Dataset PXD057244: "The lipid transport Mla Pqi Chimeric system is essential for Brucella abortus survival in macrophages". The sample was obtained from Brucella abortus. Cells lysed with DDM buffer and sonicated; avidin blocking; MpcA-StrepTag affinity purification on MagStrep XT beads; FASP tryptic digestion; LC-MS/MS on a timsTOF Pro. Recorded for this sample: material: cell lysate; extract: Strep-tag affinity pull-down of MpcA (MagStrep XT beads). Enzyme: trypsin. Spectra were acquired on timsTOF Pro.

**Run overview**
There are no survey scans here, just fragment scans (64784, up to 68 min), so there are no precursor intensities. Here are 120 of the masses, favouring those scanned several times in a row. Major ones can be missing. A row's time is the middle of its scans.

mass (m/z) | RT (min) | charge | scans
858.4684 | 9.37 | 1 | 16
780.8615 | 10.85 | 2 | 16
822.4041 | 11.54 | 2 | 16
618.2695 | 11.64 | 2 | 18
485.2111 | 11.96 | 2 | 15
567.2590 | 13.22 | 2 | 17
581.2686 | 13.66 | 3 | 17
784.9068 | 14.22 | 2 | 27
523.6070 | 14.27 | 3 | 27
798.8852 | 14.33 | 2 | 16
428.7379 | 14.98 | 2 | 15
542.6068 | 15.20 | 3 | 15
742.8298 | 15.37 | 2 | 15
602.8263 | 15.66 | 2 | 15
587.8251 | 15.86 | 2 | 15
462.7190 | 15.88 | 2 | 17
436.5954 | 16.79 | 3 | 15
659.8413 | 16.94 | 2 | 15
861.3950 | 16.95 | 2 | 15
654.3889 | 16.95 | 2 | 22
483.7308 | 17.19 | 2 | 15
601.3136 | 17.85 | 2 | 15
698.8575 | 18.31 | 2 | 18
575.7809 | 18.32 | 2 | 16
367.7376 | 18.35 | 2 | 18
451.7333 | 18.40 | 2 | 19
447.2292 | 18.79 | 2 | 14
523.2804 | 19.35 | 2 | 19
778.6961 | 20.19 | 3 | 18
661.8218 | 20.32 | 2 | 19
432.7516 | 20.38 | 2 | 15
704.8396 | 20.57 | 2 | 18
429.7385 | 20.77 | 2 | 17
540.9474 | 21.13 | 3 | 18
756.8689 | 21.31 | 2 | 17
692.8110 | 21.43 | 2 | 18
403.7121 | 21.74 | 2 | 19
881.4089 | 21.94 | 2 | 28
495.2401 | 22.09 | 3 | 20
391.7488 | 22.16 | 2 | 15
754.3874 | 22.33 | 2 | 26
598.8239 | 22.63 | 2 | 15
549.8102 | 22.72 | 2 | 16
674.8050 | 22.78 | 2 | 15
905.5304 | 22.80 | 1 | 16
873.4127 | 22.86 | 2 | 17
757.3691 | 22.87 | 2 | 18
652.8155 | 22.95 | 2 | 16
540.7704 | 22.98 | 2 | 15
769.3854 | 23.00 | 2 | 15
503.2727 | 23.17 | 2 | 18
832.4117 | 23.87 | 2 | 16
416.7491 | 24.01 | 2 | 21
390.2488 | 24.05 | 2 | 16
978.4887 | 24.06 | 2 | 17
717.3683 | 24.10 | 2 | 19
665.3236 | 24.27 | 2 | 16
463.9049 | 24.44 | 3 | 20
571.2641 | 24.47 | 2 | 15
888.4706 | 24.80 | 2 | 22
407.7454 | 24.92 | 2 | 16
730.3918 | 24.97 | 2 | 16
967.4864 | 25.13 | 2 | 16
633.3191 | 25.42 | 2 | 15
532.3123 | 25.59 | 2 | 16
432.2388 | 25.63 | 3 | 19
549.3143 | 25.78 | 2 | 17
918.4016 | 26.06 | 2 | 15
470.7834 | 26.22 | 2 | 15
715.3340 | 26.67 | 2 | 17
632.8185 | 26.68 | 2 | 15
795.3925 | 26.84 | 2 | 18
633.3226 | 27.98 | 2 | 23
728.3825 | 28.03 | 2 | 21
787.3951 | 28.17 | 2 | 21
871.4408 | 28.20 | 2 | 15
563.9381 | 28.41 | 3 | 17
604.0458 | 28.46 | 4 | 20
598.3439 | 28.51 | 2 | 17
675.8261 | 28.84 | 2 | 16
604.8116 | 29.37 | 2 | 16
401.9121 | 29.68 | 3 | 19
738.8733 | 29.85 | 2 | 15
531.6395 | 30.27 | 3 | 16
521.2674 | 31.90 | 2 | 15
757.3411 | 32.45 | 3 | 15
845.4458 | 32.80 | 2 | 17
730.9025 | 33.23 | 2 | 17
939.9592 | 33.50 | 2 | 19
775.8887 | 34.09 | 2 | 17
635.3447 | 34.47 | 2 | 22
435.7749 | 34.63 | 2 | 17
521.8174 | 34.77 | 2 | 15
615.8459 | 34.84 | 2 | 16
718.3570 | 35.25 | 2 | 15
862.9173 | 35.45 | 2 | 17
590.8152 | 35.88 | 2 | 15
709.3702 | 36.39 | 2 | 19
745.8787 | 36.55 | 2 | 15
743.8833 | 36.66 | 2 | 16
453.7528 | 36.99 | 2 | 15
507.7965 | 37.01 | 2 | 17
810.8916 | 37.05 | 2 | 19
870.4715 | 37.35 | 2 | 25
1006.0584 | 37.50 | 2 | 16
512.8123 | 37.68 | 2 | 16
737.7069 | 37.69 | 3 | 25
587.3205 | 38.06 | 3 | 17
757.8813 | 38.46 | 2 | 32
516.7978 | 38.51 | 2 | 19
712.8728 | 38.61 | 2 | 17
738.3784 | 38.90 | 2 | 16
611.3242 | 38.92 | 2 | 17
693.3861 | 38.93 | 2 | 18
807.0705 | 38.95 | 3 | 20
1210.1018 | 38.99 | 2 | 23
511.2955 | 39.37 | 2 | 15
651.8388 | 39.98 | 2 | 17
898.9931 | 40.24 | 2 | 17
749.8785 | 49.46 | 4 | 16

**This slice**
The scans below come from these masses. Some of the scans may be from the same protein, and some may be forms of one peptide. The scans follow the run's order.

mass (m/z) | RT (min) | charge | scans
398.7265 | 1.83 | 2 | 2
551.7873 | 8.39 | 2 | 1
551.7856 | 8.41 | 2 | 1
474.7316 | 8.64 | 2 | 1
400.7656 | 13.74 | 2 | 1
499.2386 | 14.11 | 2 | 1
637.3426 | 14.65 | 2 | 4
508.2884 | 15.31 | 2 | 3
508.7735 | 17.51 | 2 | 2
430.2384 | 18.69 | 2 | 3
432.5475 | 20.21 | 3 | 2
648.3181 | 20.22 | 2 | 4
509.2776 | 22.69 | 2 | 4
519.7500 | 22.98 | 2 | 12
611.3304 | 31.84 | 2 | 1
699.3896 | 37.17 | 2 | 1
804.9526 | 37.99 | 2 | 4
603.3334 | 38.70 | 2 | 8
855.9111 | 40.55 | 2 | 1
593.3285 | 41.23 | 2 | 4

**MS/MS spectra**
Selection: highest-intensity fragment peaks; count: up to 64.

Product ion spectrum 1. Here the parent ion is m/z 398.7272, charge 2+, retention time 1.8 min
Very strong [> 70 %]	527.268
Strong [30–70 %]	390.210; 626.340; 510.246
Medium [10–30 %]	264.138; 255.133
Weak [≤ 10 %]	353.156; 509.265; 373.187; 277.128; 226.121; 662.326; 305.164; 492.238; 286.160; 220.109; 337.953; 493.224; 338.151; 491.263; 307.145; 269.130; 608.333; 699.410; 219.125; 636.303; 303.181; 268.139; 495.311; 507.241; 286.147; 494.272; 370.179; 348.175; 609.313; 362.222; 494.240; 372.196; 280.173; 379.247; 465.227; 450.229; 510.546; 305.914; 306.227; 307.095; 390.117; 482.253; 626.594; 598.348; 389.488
Fragment assignments: 255.133 y4-H2O++, 264.138 y4++, 286.147 y2-NH3, 303.181 y2, 305.164 y5-NH3++, 353.156 internal HSQ, 372.196 y3-H2O, 373.187 y3-NH3, 390.210 y3, 494.272 b5, 509.265 y4-H2O, 510.246 y4-NH3, 527.268 y4, 608.333 y5-H2O, 609.313 y5-NH3, 626.340 y5
Peptide: GLVHSQR
ID confidence: near certain, 99%
Alternatives: nothing close
Protein: Adenylosuccinate lyase (purB, Q57DQ7)

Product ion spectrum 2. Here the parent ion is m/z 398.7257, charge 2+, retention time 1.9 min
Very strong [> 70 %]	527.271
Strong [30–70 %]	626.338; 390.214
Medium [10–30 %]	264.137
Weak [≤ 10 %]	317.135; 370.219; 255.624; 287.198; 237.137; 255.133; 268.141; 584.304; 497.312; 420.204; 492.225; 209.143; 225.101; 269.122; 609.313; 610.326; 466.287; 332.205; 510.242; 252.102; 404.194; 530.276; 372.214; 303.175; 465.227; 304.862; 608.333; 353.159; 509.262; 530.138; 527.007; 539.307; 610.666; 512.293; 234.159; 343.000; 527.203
The same precursor as scan 1 and at about the same time. Recurring here: scan 1's y2, y3, y4, y4++ and y5.
Fragment assignments: 225.101 internal HS, 237.137 internal VH, 255.133 y4-H2O++, 255.624 y4-NH3++, 264.137 y4++, 303.175 y2, 353.159 internal HSQ, 370.219 y6++, 390.214 y3, 509.262 y4-H2O, 510.242 y4-NH3, 527.271 y4, 608.333 y5-H2O, 609.313 y5-NH3, 626.338 y5
Peptide: GLVHSQR
ID confidence: near certain, 99%
Alternatives: nothing close
Protein: Adenylosuccinate lyase (purB, Q57DQ7)

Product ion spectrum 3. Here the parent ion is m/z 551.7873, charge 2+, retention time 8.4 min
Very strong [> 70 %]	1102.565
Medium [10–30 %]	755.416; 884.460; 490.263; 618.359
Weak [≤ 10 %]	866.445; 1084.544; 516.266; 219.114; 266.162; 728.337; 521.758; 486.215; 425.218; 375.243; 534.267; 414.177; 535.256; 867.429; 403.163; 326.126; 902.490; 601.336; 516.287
Fragment assignments: 219.114 b2, 414.177 internal FEH, 490.263 y4, 516.266 y8++, 601.336 y5-NH3, 618.359 y5, 728.337 b6, 755.416 y6, 866.445 y7-H2O, 867.429 y7-NH3, 884.460 y7, 1102.565 p
Peptide: AFEHKDTVR
ID confidence: near certain, 99%
Alternatives: nothing close
Protein: Adenylosuccinate lyase (purB, Q57DQ7)

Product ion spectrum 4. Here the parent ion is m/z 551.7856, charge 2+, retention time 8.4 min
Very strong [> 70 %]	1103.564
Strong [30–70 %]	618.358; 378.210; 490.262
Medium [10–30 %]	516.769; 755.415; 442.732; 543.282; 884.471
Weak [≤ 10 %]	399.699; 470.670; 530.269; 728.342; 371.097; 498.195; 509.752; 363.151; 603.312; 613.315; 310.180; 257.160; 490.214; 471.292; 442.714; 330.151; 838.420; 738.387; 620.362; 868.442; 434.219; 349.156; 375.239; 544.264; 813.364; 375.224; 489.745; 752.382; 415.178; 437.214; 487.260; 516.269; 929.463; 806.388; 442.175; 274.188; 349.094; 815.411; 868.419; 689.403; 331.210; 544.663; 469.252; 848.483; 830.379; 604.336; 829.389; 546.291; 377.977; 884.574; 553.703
Same precursor as scan 3 and at about the same time. The peaks in common include scan 3's b6, y4, y5, y6, y7 and y8++.
Fragment assignments: 257.160 y2-NH3, 274.188 y2, 330.151 b3-H2O, 375.239 y3, 378.210 y6++, 434.219 y7-NH3++, 442.732 y7++, 490.262 y4, 516.269 y8++, 543.282 p-NH3++, 613.315 b5, 618.358 y5, 728.342 b6, 738.387 y6-NH3, 755.415 y6, 829.389 b7, 884.471 y7
Peptide: AFEHKDTVR
ID confidence: near certain, 99%
Alternatives: nothing close
Protein: Adenylosuccinate lyase (purB, Q57DQ7)

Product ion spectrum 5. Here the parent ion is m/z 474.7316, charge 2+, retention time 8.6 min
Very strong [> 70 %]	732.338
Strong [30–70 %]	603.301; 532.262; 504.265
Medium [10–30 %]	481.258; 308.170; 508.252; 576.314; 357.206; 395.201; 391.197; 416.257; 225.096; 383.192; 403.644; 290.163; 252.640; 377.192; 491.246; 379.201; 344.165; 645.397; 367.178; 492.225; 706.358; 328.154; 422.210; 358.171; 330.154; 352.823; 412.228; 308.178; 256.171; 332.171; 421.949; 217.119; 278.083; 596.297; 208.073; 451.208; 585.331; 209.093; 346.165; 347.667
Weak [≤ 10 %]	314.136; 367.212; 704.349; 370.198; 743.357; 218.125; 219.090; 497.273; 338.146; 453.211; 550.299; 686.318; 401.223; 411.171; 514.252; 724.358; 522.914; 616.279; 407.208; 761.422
Fragment assignments: 217.119 y2, 225.096 b2, 308.170 internal HGI, 328.154 y3-H2O, 338.146 internal HAE, 346.165 y3, 377.192 b4-H2O, 395.201 b4, 422.210 y8-H2O++, 504.265 a5, 514.252 b5-H2O, 532.262 b5, 603.301 b6, 704.349 a7, 706.358 y7-H2O, 724.358 y7, 732.338 b7
Peptide: SHGIHAEPT
ID confidence: very likely, 95%
Alternatives: nothing close
Protein: Adenylosuccinate lyase (purB, Q57DQ7)

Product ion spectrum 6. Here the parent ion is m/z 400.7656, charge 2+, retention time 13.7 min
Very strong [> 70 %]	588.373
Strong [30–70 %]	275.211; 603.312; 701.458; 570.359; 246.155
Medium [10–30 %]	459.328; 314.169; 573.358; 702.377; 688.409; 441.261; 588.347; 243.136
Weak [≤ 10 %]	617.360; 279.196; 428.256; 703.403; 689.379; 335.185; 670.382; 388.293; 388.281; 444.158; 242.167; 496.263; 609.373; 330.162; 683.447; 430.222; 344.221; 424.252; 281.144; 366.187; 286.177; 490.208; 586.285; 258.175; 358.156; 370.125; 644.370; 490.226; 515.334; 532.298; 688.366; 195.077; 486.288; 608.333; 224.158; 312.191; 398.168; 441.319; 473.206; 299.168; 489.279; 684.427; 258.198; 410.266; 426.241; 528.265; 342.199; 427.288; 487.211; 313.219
Fragment assignments: 275.211 y2, 286.177 y5-NH3++, 342.199 b3, 388.293 y3, 441.319 y4-H2O, 459.328 y4, 570.359 y5-H2O, 588.373 y5, 683.447 y6-H2O, 684.427 y6-NH3, 701.458 y6
Peptide: VLEALKK
ID confidence: likely, 65%
Alternatives: VIEAIKK, long shot, 35%
Protein: Adenylosuccinate lyase (purB, Q57DQ7)

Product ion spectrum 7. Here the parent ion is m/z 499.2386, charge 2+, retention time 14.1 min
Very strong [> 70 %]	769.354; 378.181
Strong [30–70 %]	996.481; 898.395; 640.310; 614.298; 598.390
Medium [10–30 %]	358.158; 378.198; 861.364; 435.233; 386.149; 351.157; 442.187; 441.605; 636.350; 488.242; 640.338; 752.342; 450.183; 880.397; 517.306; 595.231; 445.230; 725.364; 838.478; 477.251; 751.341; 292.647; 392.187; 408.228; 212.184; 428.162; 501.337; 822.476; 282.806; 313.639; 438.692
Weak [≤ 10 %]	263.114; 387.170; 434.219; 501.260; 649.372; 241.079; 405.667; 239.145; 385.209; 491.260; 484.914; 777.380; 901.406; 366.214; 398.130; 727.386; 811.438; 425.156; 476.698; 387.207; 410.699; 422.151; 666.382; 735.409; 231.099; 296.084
Fragment assignments: 358.158 b3, 378.181 y3, 477.251 y4, 640.310 y5, 751.341 y6-H2O, 769.354 y6, 880.397 y7-H2O, 898.395 y7
Peptide: VEEYVC[Carbamidomethyl]AK
ID confidence: near certain, 99%
Alternatives: nothing close
Protein: Adenylosuccinate lyase (purB, Q57DQ7)

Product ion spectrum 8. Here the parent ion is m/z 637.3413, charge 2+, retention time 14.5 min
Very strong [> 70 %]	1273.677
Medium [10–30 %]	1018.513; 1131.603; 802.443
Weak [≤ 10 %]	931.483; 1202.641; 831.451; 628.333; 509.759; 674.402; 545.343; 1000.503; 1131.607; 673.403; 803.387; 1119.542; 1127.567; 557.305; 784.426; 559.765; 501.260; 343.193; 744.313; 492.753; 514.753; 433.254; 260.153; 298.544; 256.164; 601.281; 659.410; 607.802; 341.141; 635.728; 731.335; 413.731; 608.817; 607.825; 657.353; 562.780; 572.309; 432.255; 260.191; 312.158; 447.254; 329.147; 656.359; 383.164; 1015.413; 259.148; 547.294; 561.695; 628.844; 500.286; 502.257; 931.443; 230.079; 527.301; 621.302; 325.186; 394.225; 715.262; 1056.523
Fragment assignments: 256.164 b3, 325.186 b4-H2O, 343.193 b4, 432.255 y3, 509.759 y8++, 545.343 y4, 557.305 y9-H2O++, 601.281 b6, 628.333 p-H2O++, 673.403 y5, 784.426 y6-H2O, 802.443 y6, 931.483 y7, 1000.503 y8-H2O, 1018.513 y8, 1127.567 b10, 1131.603 y9, 1202.641 y10, 1273.677 p
Peptide: AALSEEQIREK
ID confidence: near certain, 99%
Alternatives: nothing close
Protein: Adenylosuccinate lyase (purB, Q57DQ7)

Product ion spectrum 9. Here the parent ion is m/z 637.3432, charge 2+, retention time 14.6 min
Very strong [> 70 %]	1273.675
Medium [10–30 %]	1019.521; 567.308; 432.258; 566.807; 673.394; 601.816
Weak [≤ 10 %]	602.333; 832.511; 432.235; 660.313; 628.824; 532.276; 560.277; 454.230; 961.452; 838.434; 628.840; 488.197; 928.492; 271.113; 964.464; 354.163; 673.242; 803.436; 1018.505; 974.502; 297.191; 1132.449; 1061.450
The same precursor as scan 8 and at about the same time. The peaks in common include that scan's y3, y5 and y8.
Fragment assignments: 432.258 y3, 454.230 b5-H2O, 601.816 y10++, 628.824 p-NH3++, 673.394 y5, 1018.505 y8, 1273.675 p
Peptide: AALSEEQIREK
ID confidence: very likely, 90%
Alternatives: nothing close
Protein: Adenylosuccinate lyase (purB, Q57DQ7)

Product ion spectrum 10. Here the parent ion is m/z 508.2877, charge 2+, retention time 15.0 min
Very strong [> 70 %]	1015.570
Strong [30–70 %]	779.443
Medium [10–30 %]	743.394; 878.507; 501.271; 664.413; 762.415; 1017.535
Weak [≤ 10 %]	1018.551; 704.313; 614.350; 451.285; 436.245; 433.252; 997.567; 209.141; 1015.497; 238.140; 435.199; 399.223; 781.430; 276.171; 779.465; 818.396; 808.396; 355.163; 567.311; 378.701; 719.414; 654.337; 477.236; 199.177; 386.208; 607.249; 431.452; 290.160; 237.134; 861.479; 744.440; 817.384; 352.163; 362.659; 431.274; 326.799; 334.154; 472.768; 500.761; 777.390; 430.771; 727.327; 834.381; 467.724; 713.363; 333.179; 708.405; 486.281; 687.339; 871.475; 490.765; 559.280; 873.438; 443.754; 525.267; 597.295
Fragment assignments: 209.141 a2, 237.134 b2, 334.154 b3-H2O, 352.163 b3, 433.252 y3-NH3, 435.199 b4-H2O, 477.236 internal DTIF, 664.413 y5, 713.363 b6, 762.415 y6-NH3, 779.443 y6, 861.479 y7-NH3, 878.507 y7, 1015.570 p
Peptide: HVDTIFKR
ID confidence: near certain, 99%
Alternatives: nothing close
Protein: Adenylosuccinate lyase (purB, Q57DQ7)

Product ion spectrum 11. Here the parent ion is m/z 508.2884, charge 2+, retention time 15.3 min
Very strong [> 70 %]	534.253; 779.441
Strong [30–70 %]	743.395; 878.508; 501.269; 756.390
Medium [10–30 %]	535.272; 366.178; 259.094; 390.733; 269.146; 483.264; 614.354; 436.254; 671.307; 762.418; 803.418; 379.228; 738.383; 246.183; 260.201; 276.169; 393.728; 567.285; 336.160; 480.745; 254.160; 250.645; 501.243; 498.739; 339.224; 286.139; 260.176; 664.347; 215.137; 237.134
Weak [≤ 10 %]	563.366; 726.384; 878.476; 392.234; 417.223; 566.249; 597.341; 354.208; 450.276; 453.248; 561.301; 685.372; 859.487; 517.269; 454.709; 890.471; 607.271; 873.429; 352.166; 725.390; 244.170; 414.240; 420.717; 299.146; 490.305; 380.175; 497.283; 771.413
The same precursor as scan 10 and at about the same time. Shared peaks include that scan's b2, y6 and y7.
Fragment assignments: 237.134 b2, 563.366 y4, 762.418 y6-NH3, 779.441 y6, 878.508 y7
Peptide: HVDTIFKR
ID confidence: near certain, 99%
Alternatives: nothing close
Protein: Adenylosuccinate lyase (purB, Q57DQ7)

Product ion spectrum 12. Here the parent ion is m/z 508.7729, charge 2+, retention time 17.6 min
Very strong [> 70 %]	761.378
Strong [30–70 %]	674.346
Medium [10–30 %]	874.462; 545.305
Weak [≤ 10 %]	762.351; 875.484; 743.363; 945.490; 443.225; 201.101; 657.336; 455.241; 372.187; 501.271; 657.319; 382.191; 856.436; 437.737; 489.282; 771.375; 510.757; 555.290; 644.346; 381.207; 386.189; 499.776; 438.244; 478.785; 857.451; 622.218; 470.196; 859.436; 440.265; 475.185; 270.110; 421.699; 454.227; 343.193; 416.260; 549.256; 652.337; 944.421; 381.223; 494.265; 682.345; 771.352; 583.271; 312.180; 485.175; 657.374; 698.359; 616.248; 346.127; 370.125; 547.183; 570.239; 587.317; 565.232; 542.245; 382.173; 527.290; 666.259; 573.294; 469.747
Relative to scan 8, this peptide measures about 257.14 Da lighter. Recurring here: scan 8's b4. Shifted by that mass: that scan's y5 to 416.260 (y3 here), y6 to 545.305 (y4 here), y7 to 674.346 (y5 here), y8 to 761.378 (y6 here), y9 to 874.462 (y7 here).
Fragment assignments: 343.193 b4, 346.127 internal SEE, 372.187 y6-H2O++, 416.260 y3, 437.737 y7++, 454.227 b5-H2O, 527.290 y4-H2O, 545.305 y4, 583.271 b6-H2O, 657.319 y5-NH3, 674.346 y5, 743.363 y6-H2O, 761.378 y6, 874.462 y7, 945.490 y8
Peptide: AALSEEQIR
ID confidence: near certain, 99%
Alternatives: nothing close
Protein: Adenylosuccinate lyase (purB, Q57DQ7)

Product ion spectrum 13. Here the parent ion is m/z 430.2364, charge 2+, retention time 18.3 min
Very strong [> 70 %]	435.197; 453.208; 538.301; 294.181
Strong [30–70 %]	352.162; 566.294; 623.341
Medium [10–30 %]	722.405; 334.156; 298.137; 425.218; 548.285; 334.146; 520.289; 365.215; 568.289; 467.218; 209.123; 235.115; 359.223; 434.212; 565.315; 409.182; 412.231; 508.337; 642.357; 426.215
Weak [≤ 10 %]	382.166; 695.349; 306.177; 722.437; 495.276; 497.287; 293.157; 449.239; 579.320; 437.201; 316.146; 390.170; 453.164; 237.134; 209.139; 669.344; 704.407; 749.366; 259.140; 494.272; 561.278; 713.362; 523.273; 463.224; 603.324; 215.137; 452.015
Relative to scan 10, the neutral mass is about 156.10 Da lighter. The peaks in common include scan 10's b2, b3 and b6. Shifted by that mass: that scan's y6 to 623.341 (y5 here), y7 to 722.405 (y6 here).
Fragment assignments: 209.139 a2, 215.137 internal TI, 237.134 b2, 294.181 y2, 352.162 b3, 435.197 b4-H2O, 453.208 b4, 538.301 a5, 548.285 b5-H2O, 566.294 b5, 623.341 y5, 695.349 b6-H2O, 713.362 b6, 722.405 y6
Peptide: HVDTIFK
ID confidence: near certain, 99%
Alternatives: nothing close
Protein: Adenylosuccinate lyase (purB, Q57DQ7)

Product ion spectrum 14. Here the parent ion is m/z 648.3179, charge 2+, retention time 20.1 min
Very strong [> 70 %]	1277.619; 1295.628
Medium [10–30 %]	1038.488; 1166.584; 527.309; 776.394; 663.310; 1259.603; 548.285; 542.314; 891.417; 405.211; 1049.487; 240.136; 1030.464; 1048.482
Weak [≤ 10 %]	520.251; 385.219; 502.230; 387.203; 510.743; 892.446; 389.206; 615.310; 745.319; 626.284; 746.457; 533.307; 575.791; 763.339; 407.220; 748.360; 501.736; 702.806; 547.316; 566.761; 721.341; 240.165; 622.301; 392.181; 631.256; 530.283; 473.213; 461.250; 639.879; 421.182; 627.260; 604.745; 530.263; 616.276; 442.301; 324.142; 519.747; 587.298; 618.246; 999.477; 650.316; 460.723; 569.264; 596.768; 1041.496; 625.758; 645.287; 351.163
Fragment assignments: 240.136 b2-H2O, 385.219 y3, 387.203 b3-H2O, 392.181 internal LDY, 405.211 b3, 502.230 b4-H2O, 510.743 y8-H2O++, 519.747 y8++, 530.263 y4-H2O, 548.285 y4, 566.761 b9-NH3++, 615.310 b5-H2O, 645.287 y5-H2O, 663.310 y5, 748.360 b6, 776.394 y6, 891.417 y7, 1030.464 b8-H2O, 1038.488 y8, 1048.482 b8, 1049.487 b8 M+1, 1166.584 y9, 1295.628 p
Peptide: EKFDLDYHTK
ID confidence: near certain, 99%
Alternatives: nothing close
Protein: Adenylosuccinate lyase (purB, Q57DQ7)

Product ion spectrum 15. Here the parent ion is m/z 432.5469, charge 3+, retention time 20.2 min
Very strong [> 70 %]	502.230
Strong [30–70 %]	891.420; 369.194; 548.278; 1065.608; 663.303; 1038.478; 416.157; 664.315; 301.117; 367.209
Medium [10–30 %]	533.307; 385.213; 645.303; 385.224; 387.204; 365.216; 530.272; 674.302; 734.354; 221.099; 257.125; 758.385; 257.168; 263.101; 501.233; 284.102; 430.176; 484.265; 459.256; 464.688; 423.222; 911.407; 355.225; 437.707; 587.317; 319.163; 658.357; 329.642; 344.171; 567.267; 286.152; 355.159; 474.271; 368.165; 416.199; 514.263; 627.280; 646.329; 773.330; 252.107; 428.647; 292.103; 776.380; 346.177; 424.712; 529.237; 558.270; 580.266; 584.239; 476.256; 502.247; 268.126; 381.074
Same neutral mass as scan 14, in a different charge state and at about the same time. Shared peaks include scan 14's y3, y4, y5, y6, y7 and y8.
Fragment assignments: 252.107 b4-NH3++, 367.209 y3-H2O, 385.213 y3, 387.204 b3-H2O, 502.230 b4-H2O, 529.237 internal LDYH, 530.272 y4-H2O, 548.278 y4, 645.303 y5-H2O, 663.303 y5, 758.385 y6-H2O, 776.380 y6, 891.420 y7, 911.407 b7, 1038.478 y8
Peptide: EKFDLDYHTK
ID confidence: near certain, 99%
Alternatives: nothing close
Protein: Adenylosuccinate lyase (purB, Q57DQ7)

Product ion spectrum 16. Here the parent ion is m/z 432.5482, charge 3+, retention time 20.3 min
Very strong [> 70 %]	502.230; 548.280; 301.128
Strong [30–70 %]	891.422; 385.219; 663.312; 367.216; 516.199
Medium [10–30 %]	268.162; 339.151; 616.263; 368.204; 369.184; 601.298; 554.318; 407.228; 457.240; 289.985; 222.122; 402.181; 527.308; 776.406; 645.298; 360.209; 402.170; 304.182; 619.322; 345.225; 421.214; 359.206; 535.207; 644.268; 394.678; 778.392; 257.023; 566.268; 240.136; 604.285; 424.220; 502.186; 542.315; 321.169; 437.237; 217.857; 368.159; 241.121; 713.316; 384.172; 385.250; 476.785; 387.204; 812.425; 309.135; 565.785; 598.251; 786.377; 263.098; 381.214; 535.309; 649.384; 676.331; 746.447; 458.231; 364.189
The same neutral mass as scan 14, in a different charge state and at about the same time. Recurring here: that scan's y3, y4, y5, y6 and y7.
Fragment assignments: 240.136 b2-H2O, 241.121 b2-NH3, 367.216 y3-H2O, 385.219 y3, 387.204 b3-H2O, 402.181 internal YHT, 502.230 b4-H2O, 548.280 y4, 566.268 b9-H2O++, 645.298 y5-H2O, 663.312 y5, 776.406 y6, 891.422 y7
Peptide: EKFDLDYHTK
ID confidence: near certain, 99%
Alternatives: nothing close
Protein: Adenylosuccinate lyase (purB, Q57DQ7)

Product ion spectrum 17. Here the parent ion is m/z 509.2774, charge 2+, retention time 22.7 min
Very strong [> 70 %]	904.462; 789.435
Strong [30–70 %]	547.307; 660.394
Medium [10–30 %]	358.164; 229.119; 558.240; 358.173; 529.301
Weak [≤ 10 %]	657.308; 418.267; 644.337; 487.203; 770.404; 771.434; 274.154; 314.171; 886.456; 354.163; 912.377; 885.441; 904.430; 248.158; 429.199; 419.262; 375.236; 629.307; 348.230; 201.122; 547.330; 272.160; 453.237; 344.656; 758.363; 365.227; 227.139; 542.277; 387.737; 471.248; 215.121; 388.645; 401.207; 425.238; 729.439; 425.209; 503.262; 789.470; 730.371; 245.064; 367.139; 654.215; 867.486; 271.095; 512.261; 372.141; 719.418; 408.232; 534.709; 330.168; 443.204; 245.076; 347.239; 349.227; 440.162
Fragment assignments: 201.122 a2, 229.119 b2, 245.076 internal DE, 248.158 y2, 272.160 internal AVT, 274.154 y5++, 314.171 internal IEA, 330.168 a3, 358.164 b3, 418.267 y4, 453.237 b4-H2O, 471.248 b4, 487.203 internal DEIE, 529.301 y5-H2O, 547.307 y5, 660.394 y6, 770.404 b7, 771.434 y7-H2O, 789.435 y7, 886.456 y8-H2O, 904.462 y8
Peptide: IDEIEAVTK
ID confidence: near certain, 99%
Alternatives: nothing close
Protein: Adenylosuccinate lyase (purB, Q57DQ7)

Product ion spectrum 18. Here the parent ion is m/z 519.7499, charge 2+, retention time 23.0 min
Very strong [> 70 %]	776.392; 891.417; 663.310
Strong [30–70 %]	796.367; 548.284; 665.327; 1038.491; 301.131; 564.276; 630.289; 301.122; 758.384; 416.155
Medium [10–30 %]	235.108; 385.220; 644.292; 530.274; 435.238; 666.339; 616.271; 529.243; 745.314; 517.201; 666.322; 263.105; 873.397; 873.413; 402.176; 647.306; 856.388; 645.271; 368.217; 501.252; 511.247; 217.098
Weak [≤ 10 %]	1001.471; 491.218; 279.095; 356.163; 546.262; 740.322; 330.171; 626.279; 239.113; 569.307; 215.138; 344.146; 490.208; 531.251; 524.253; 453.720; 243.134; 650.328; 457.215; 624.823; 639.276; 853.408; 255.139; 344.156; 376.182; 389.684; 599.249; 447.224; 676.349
Against scan 15, the neutral mass is about 257.13 Da lighter. Recurring here: scan 15's y3, y4, y5, y6 and y7.
Fragment assignments: 235.108 a2, 263.105 b2, 344.146 internal DLD, 376.182 b3, 385.220 y3, 402.176 internal YHT, 416.155 internal DYH, 491.218 b4, 517.201 internal DYHT, 529.243 internal LDYH, 530.274 y4-H2O, 531.251 y4-NH3, 548.284 y4, 663.310 y5, 758.384 y6-H2O, 776.392 y6, 873.413 y7-H2O, 891.417 y7, 1038.491 p
Peptide: FDLDYHTK
ID confidence: near certain, 99%
Alternatives: nothing close
Protein: Adenylosuccinate lyase (purB, Q57DQ7)
Another precursor seems to contribute: ELMTEYPR, 2+, precursor 519.75. Ions: 243.134 b2, 435.238 y3, 564.276 y4, 665.327 y5, 796.367 y6

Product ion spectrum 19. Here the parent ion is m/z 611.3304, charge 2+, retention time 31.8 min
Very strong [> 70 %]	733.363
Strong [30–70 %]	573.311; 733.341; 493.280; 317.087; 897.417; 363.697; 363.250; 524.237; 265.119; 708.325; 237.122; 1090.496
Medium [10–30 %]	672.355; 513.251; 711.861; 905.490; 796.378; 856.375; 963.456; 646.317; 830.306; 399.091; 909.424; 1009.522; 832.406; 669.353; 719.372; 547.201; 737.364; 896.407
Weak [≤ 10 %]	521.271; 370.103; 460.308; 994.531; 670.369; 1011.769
Fragment assignments: 521.271 y4, 669.353 y6-CH4SO, 733.363 y6, 896.407 y7, 1009.522 y8
Peptide: LVIYPDNM[Oxidation]LK
ID confidence: very likely, 90%
Alternatives: nothing close
Protein: Adenylosuccinate lyase (purB, Q57DQ7)

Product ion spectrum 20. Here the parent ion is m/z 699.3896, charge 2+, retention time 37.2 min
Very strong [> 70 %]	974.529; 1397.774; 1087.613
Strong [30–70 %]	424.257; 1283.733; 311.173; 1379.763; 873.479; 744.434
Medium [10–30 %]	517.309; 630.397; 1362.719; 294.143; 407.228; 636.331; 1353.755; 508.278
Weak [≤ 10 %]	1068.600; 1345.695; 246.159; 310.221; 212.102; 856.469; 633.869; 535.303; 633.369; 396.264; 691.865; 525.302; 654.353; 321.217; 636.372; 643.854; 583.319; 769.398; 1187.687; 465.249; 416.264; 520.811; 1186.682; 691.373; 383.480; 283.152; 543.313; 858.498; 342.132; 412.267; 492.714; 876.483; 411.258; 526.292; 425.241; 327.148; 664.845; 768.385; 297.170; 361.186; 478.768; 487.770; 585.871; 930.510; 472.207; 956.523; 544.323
Fragment assignments: 212.102 b2, 246.159 y2, 294.143 b3-NH3, 311.173 b3, 396.264 a4, 407.228 b4-NH3, 416.264 y4, 424.257 b4, 478.768 y9-H2O++, 487.770 y9++, 508.278 b5-NH3, 517.309 y5, 525.302 b5, 535.303 y10-H2O++, 630.397 y6, 633.369 y12-H2O++, 633.869 y12-H2O++ M+1, 636.331 b6-H2O, 654.353 b6, 744.434 y7, 768.385 b7, 856.469 y8-NH3, 873.479 y8, 956.523 y9-H2O, 974.529 y9, 1087.613 y10, 1186.682 y11, 1187.687 y11 M+1, 1283.733 y12, 1397.774 p
Peptide: NPVLTENLTGLAR
ID confidence: near certain, 99%
Alternatives: nothing close
Protein: Adenylosuccinate lyase (purB, Q57DQ7)

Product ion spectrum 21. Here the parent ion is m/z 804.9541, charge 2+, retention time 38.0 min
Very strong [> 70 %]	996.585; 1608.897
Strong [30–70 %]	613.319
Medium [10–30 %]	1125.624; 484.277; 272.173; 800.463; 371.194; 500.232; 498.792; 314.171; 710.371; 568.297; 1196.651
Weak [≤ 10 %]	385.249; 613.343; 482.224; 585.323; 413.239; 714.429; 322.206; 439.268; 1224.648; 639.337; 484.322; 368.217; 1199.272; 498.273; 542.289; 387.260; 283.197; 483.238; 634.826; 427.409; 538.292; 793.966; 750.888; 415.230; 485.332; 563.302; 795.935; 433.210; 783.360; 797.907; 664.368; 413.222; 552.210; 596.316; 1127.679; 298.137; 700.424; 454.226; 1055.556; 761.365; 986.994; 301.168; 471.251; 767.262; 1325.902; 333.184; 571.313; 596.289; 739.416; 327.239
Fragment assignments: 272.173 y2, 314.171 internal LEA, 371.194 internal GLEA, 413.239 b4, 484.277 b5, 484.322 y4, 498.792 y9++, 585.323 a6, 613.319 b6, 710.371 b7, 800.463 y7, 996.585 y9, 1125.624 y10, 1196.651 a12, 1224.648 b12, 1608.897 p
Peptide: LGLEAEPVSTQVIPR
ID confidence: near certain, 99%
Alternatives: nothing close
Protein: Adenylosuccinate lyase (purB, Q57DQ7)

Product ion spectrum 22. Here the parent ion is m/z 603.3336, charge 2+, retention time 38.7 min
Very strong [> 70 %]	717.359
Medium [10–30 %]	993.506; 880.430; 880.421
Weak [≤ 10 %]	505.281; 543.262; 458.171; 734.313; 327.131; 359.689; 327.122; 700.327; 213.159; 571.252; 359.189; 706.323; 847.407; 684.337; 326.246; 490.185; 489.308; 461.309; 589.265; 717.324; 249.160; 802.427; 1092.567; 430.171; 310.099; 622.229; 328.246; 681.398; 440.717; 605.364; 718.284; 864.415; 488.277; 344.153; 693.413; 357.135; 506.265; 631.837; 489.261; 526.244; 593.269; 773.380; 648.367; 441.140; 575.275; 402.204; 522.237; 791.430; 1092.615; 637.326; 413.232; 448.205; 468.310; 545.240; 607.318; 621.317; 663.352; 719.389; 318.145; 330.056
Against scan 19, the neutral mass is about 15.99 Da lighter. Moved by the same mass: scan 19's y4 to 505.281, y6 to 717.359, y7 to 880.421, y8 to 993.506.
Fragment assignments: 213.159 b2, 326.246 b3, 327.131 internal PDN, 359.189 y6++, 440.717 y7++, 458.171 internal PDNM, 461.309 a4, 489.308 b4, 505.281 y4, 571.252 internal PDNML, 700.327 y6-NH3, 717.359 y6, 880.421 y7, 993.506 y8, 1092.567 y9
Peptide: LVIYPDNMLK
ID confidence: near certain, 99%
Alternatives: nothing close
Protein: Adenylosuccinate lyase (purB, Q57DQ7)

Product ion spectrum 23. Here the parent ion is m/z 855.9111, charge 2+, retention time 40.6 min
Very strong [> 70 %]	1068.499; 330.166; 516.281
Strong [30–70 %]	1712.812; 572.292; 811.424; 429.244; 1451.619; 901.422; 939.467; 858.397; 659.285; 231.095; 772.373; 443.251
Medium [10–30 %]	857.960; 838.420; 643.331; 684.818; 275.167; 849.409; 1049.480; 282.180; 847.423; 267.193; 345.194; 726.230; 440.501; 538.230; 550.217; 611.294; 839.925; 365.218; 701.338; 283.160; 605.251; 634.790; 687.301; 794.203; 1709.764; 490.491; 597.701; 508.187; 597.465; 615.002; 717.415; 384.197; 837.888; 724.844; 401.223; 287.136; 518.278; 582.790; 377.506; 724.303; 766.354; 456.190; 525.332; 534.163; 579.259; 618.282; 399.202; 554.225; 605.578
Fragment assignments: 231.095 b2, 275.167 y2, 330.166 b3, 429.244 y4, 443.251 b4, 516.281 y5, 572.292 b5, 634.790 y11++, 643.331 b6, 772.373 b7, 901.422 b8, 939.467 y8, 1068.499 y9
Peptide: TEVLEAEEFFSPGQK
ID confidence: near certain, 99%
Alternatives: nothing close
Protein: Adenylosuccinate lyase (purB, Q57DQ7)

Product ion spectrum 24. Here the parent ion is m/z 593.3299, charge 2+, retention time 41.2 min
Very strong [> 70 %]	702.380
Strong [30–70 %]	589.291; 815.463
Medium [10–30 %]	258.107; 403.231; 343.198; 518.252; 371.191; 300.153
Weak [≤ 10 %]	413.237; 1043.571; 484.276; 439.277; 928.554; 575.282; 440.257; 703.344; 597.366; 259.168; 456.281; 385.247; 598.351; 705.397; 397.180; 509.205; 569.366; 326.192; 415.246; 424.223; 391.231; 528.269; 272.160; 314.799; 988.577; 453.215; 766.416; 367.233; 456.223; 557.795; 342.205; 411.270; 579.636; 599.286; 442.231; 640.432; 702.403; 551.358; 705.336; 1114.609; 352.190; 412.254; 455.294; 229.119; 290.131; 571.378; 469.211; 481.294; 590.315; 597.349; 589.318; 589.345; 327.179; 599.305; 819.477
Fragment assignments: 229.119 internal DL, 258.107 b3, 300.153 internal ADL, 343.198 a4, 371.191 b4, 403.231 y3, 413.237 internal ADLL, 456.281 a5, 484.276 b5, 518.252 y4, 569.366 a6, 589.291 y5, 597.366 b6, 702.380 y6, 815.463 y7, 928.554 y8, 1043.571 y9, 1114.609 y10
Peptide: AADLLLADLDR
ID confidence: near certain, 99%
Alternatives: nothing close
Protein: Adenylosuccinate lyase (purB, Q57DQ7)

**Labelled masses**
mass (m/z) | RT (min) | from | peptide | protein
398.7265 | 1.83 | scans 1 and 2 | GLVHSQR | purB
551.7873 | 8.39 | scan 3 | AFEHKDTVR | purB
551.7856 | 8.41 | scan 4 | AFEHKDTVR | purB
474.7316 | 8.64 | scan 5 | SHGIHAEPT | purB
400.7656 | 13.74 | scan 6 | VLEALKK (I or L uncertain) | purB
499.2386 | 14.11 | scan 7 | VEEYVC[Carbamidomethyl]AK | purB
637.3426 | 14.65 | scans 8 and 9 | AALSEEQIREK | purB
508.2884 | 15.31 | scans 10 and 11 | HVDTIFKR | purB
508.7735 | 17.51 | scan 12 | AALSEEQIR | purB
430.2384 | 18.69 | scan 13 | HVDTIFK | purB
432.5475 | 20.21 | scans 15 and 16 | EKFDLDYHTK | purB
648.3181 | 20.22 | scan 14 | EKFDLDYHTK | purB
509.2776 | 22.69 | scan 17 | IDEIEAVTK | purB
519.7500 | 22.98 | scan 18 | FDLDYHTK | purB
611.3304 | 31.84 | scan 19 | LVIYPDNM[Oxidation]LK | purB
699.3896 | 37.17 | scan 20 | NPVLTENLTGLAR | purB
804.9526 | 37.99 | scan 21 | LGLEAEPVSTQVIPR | purB
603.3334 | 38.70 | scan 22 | LVIYPDNMLK | purB
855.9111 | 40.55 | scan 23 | TEVLEAEEFFSPGQK | purB
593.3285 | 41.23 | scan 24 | AADLLLADLDR | purB

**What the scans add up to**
- Scans 1, 2, 3, 4, 5, 6, 7, 8, 9, 10, 11, 12, 13, 14, 15, 16, 17, 18, 19, 20, 21, 22, 23 and 24: 17 peptides of Adenylosuccinate lyase (purB, Q57DQ7). These scans cover residues 62-70, 112-129, 131-139, 143-151, 197-219, 249-263, 273-285, 337-346, 353-359 and 404-430 of its 433 residues.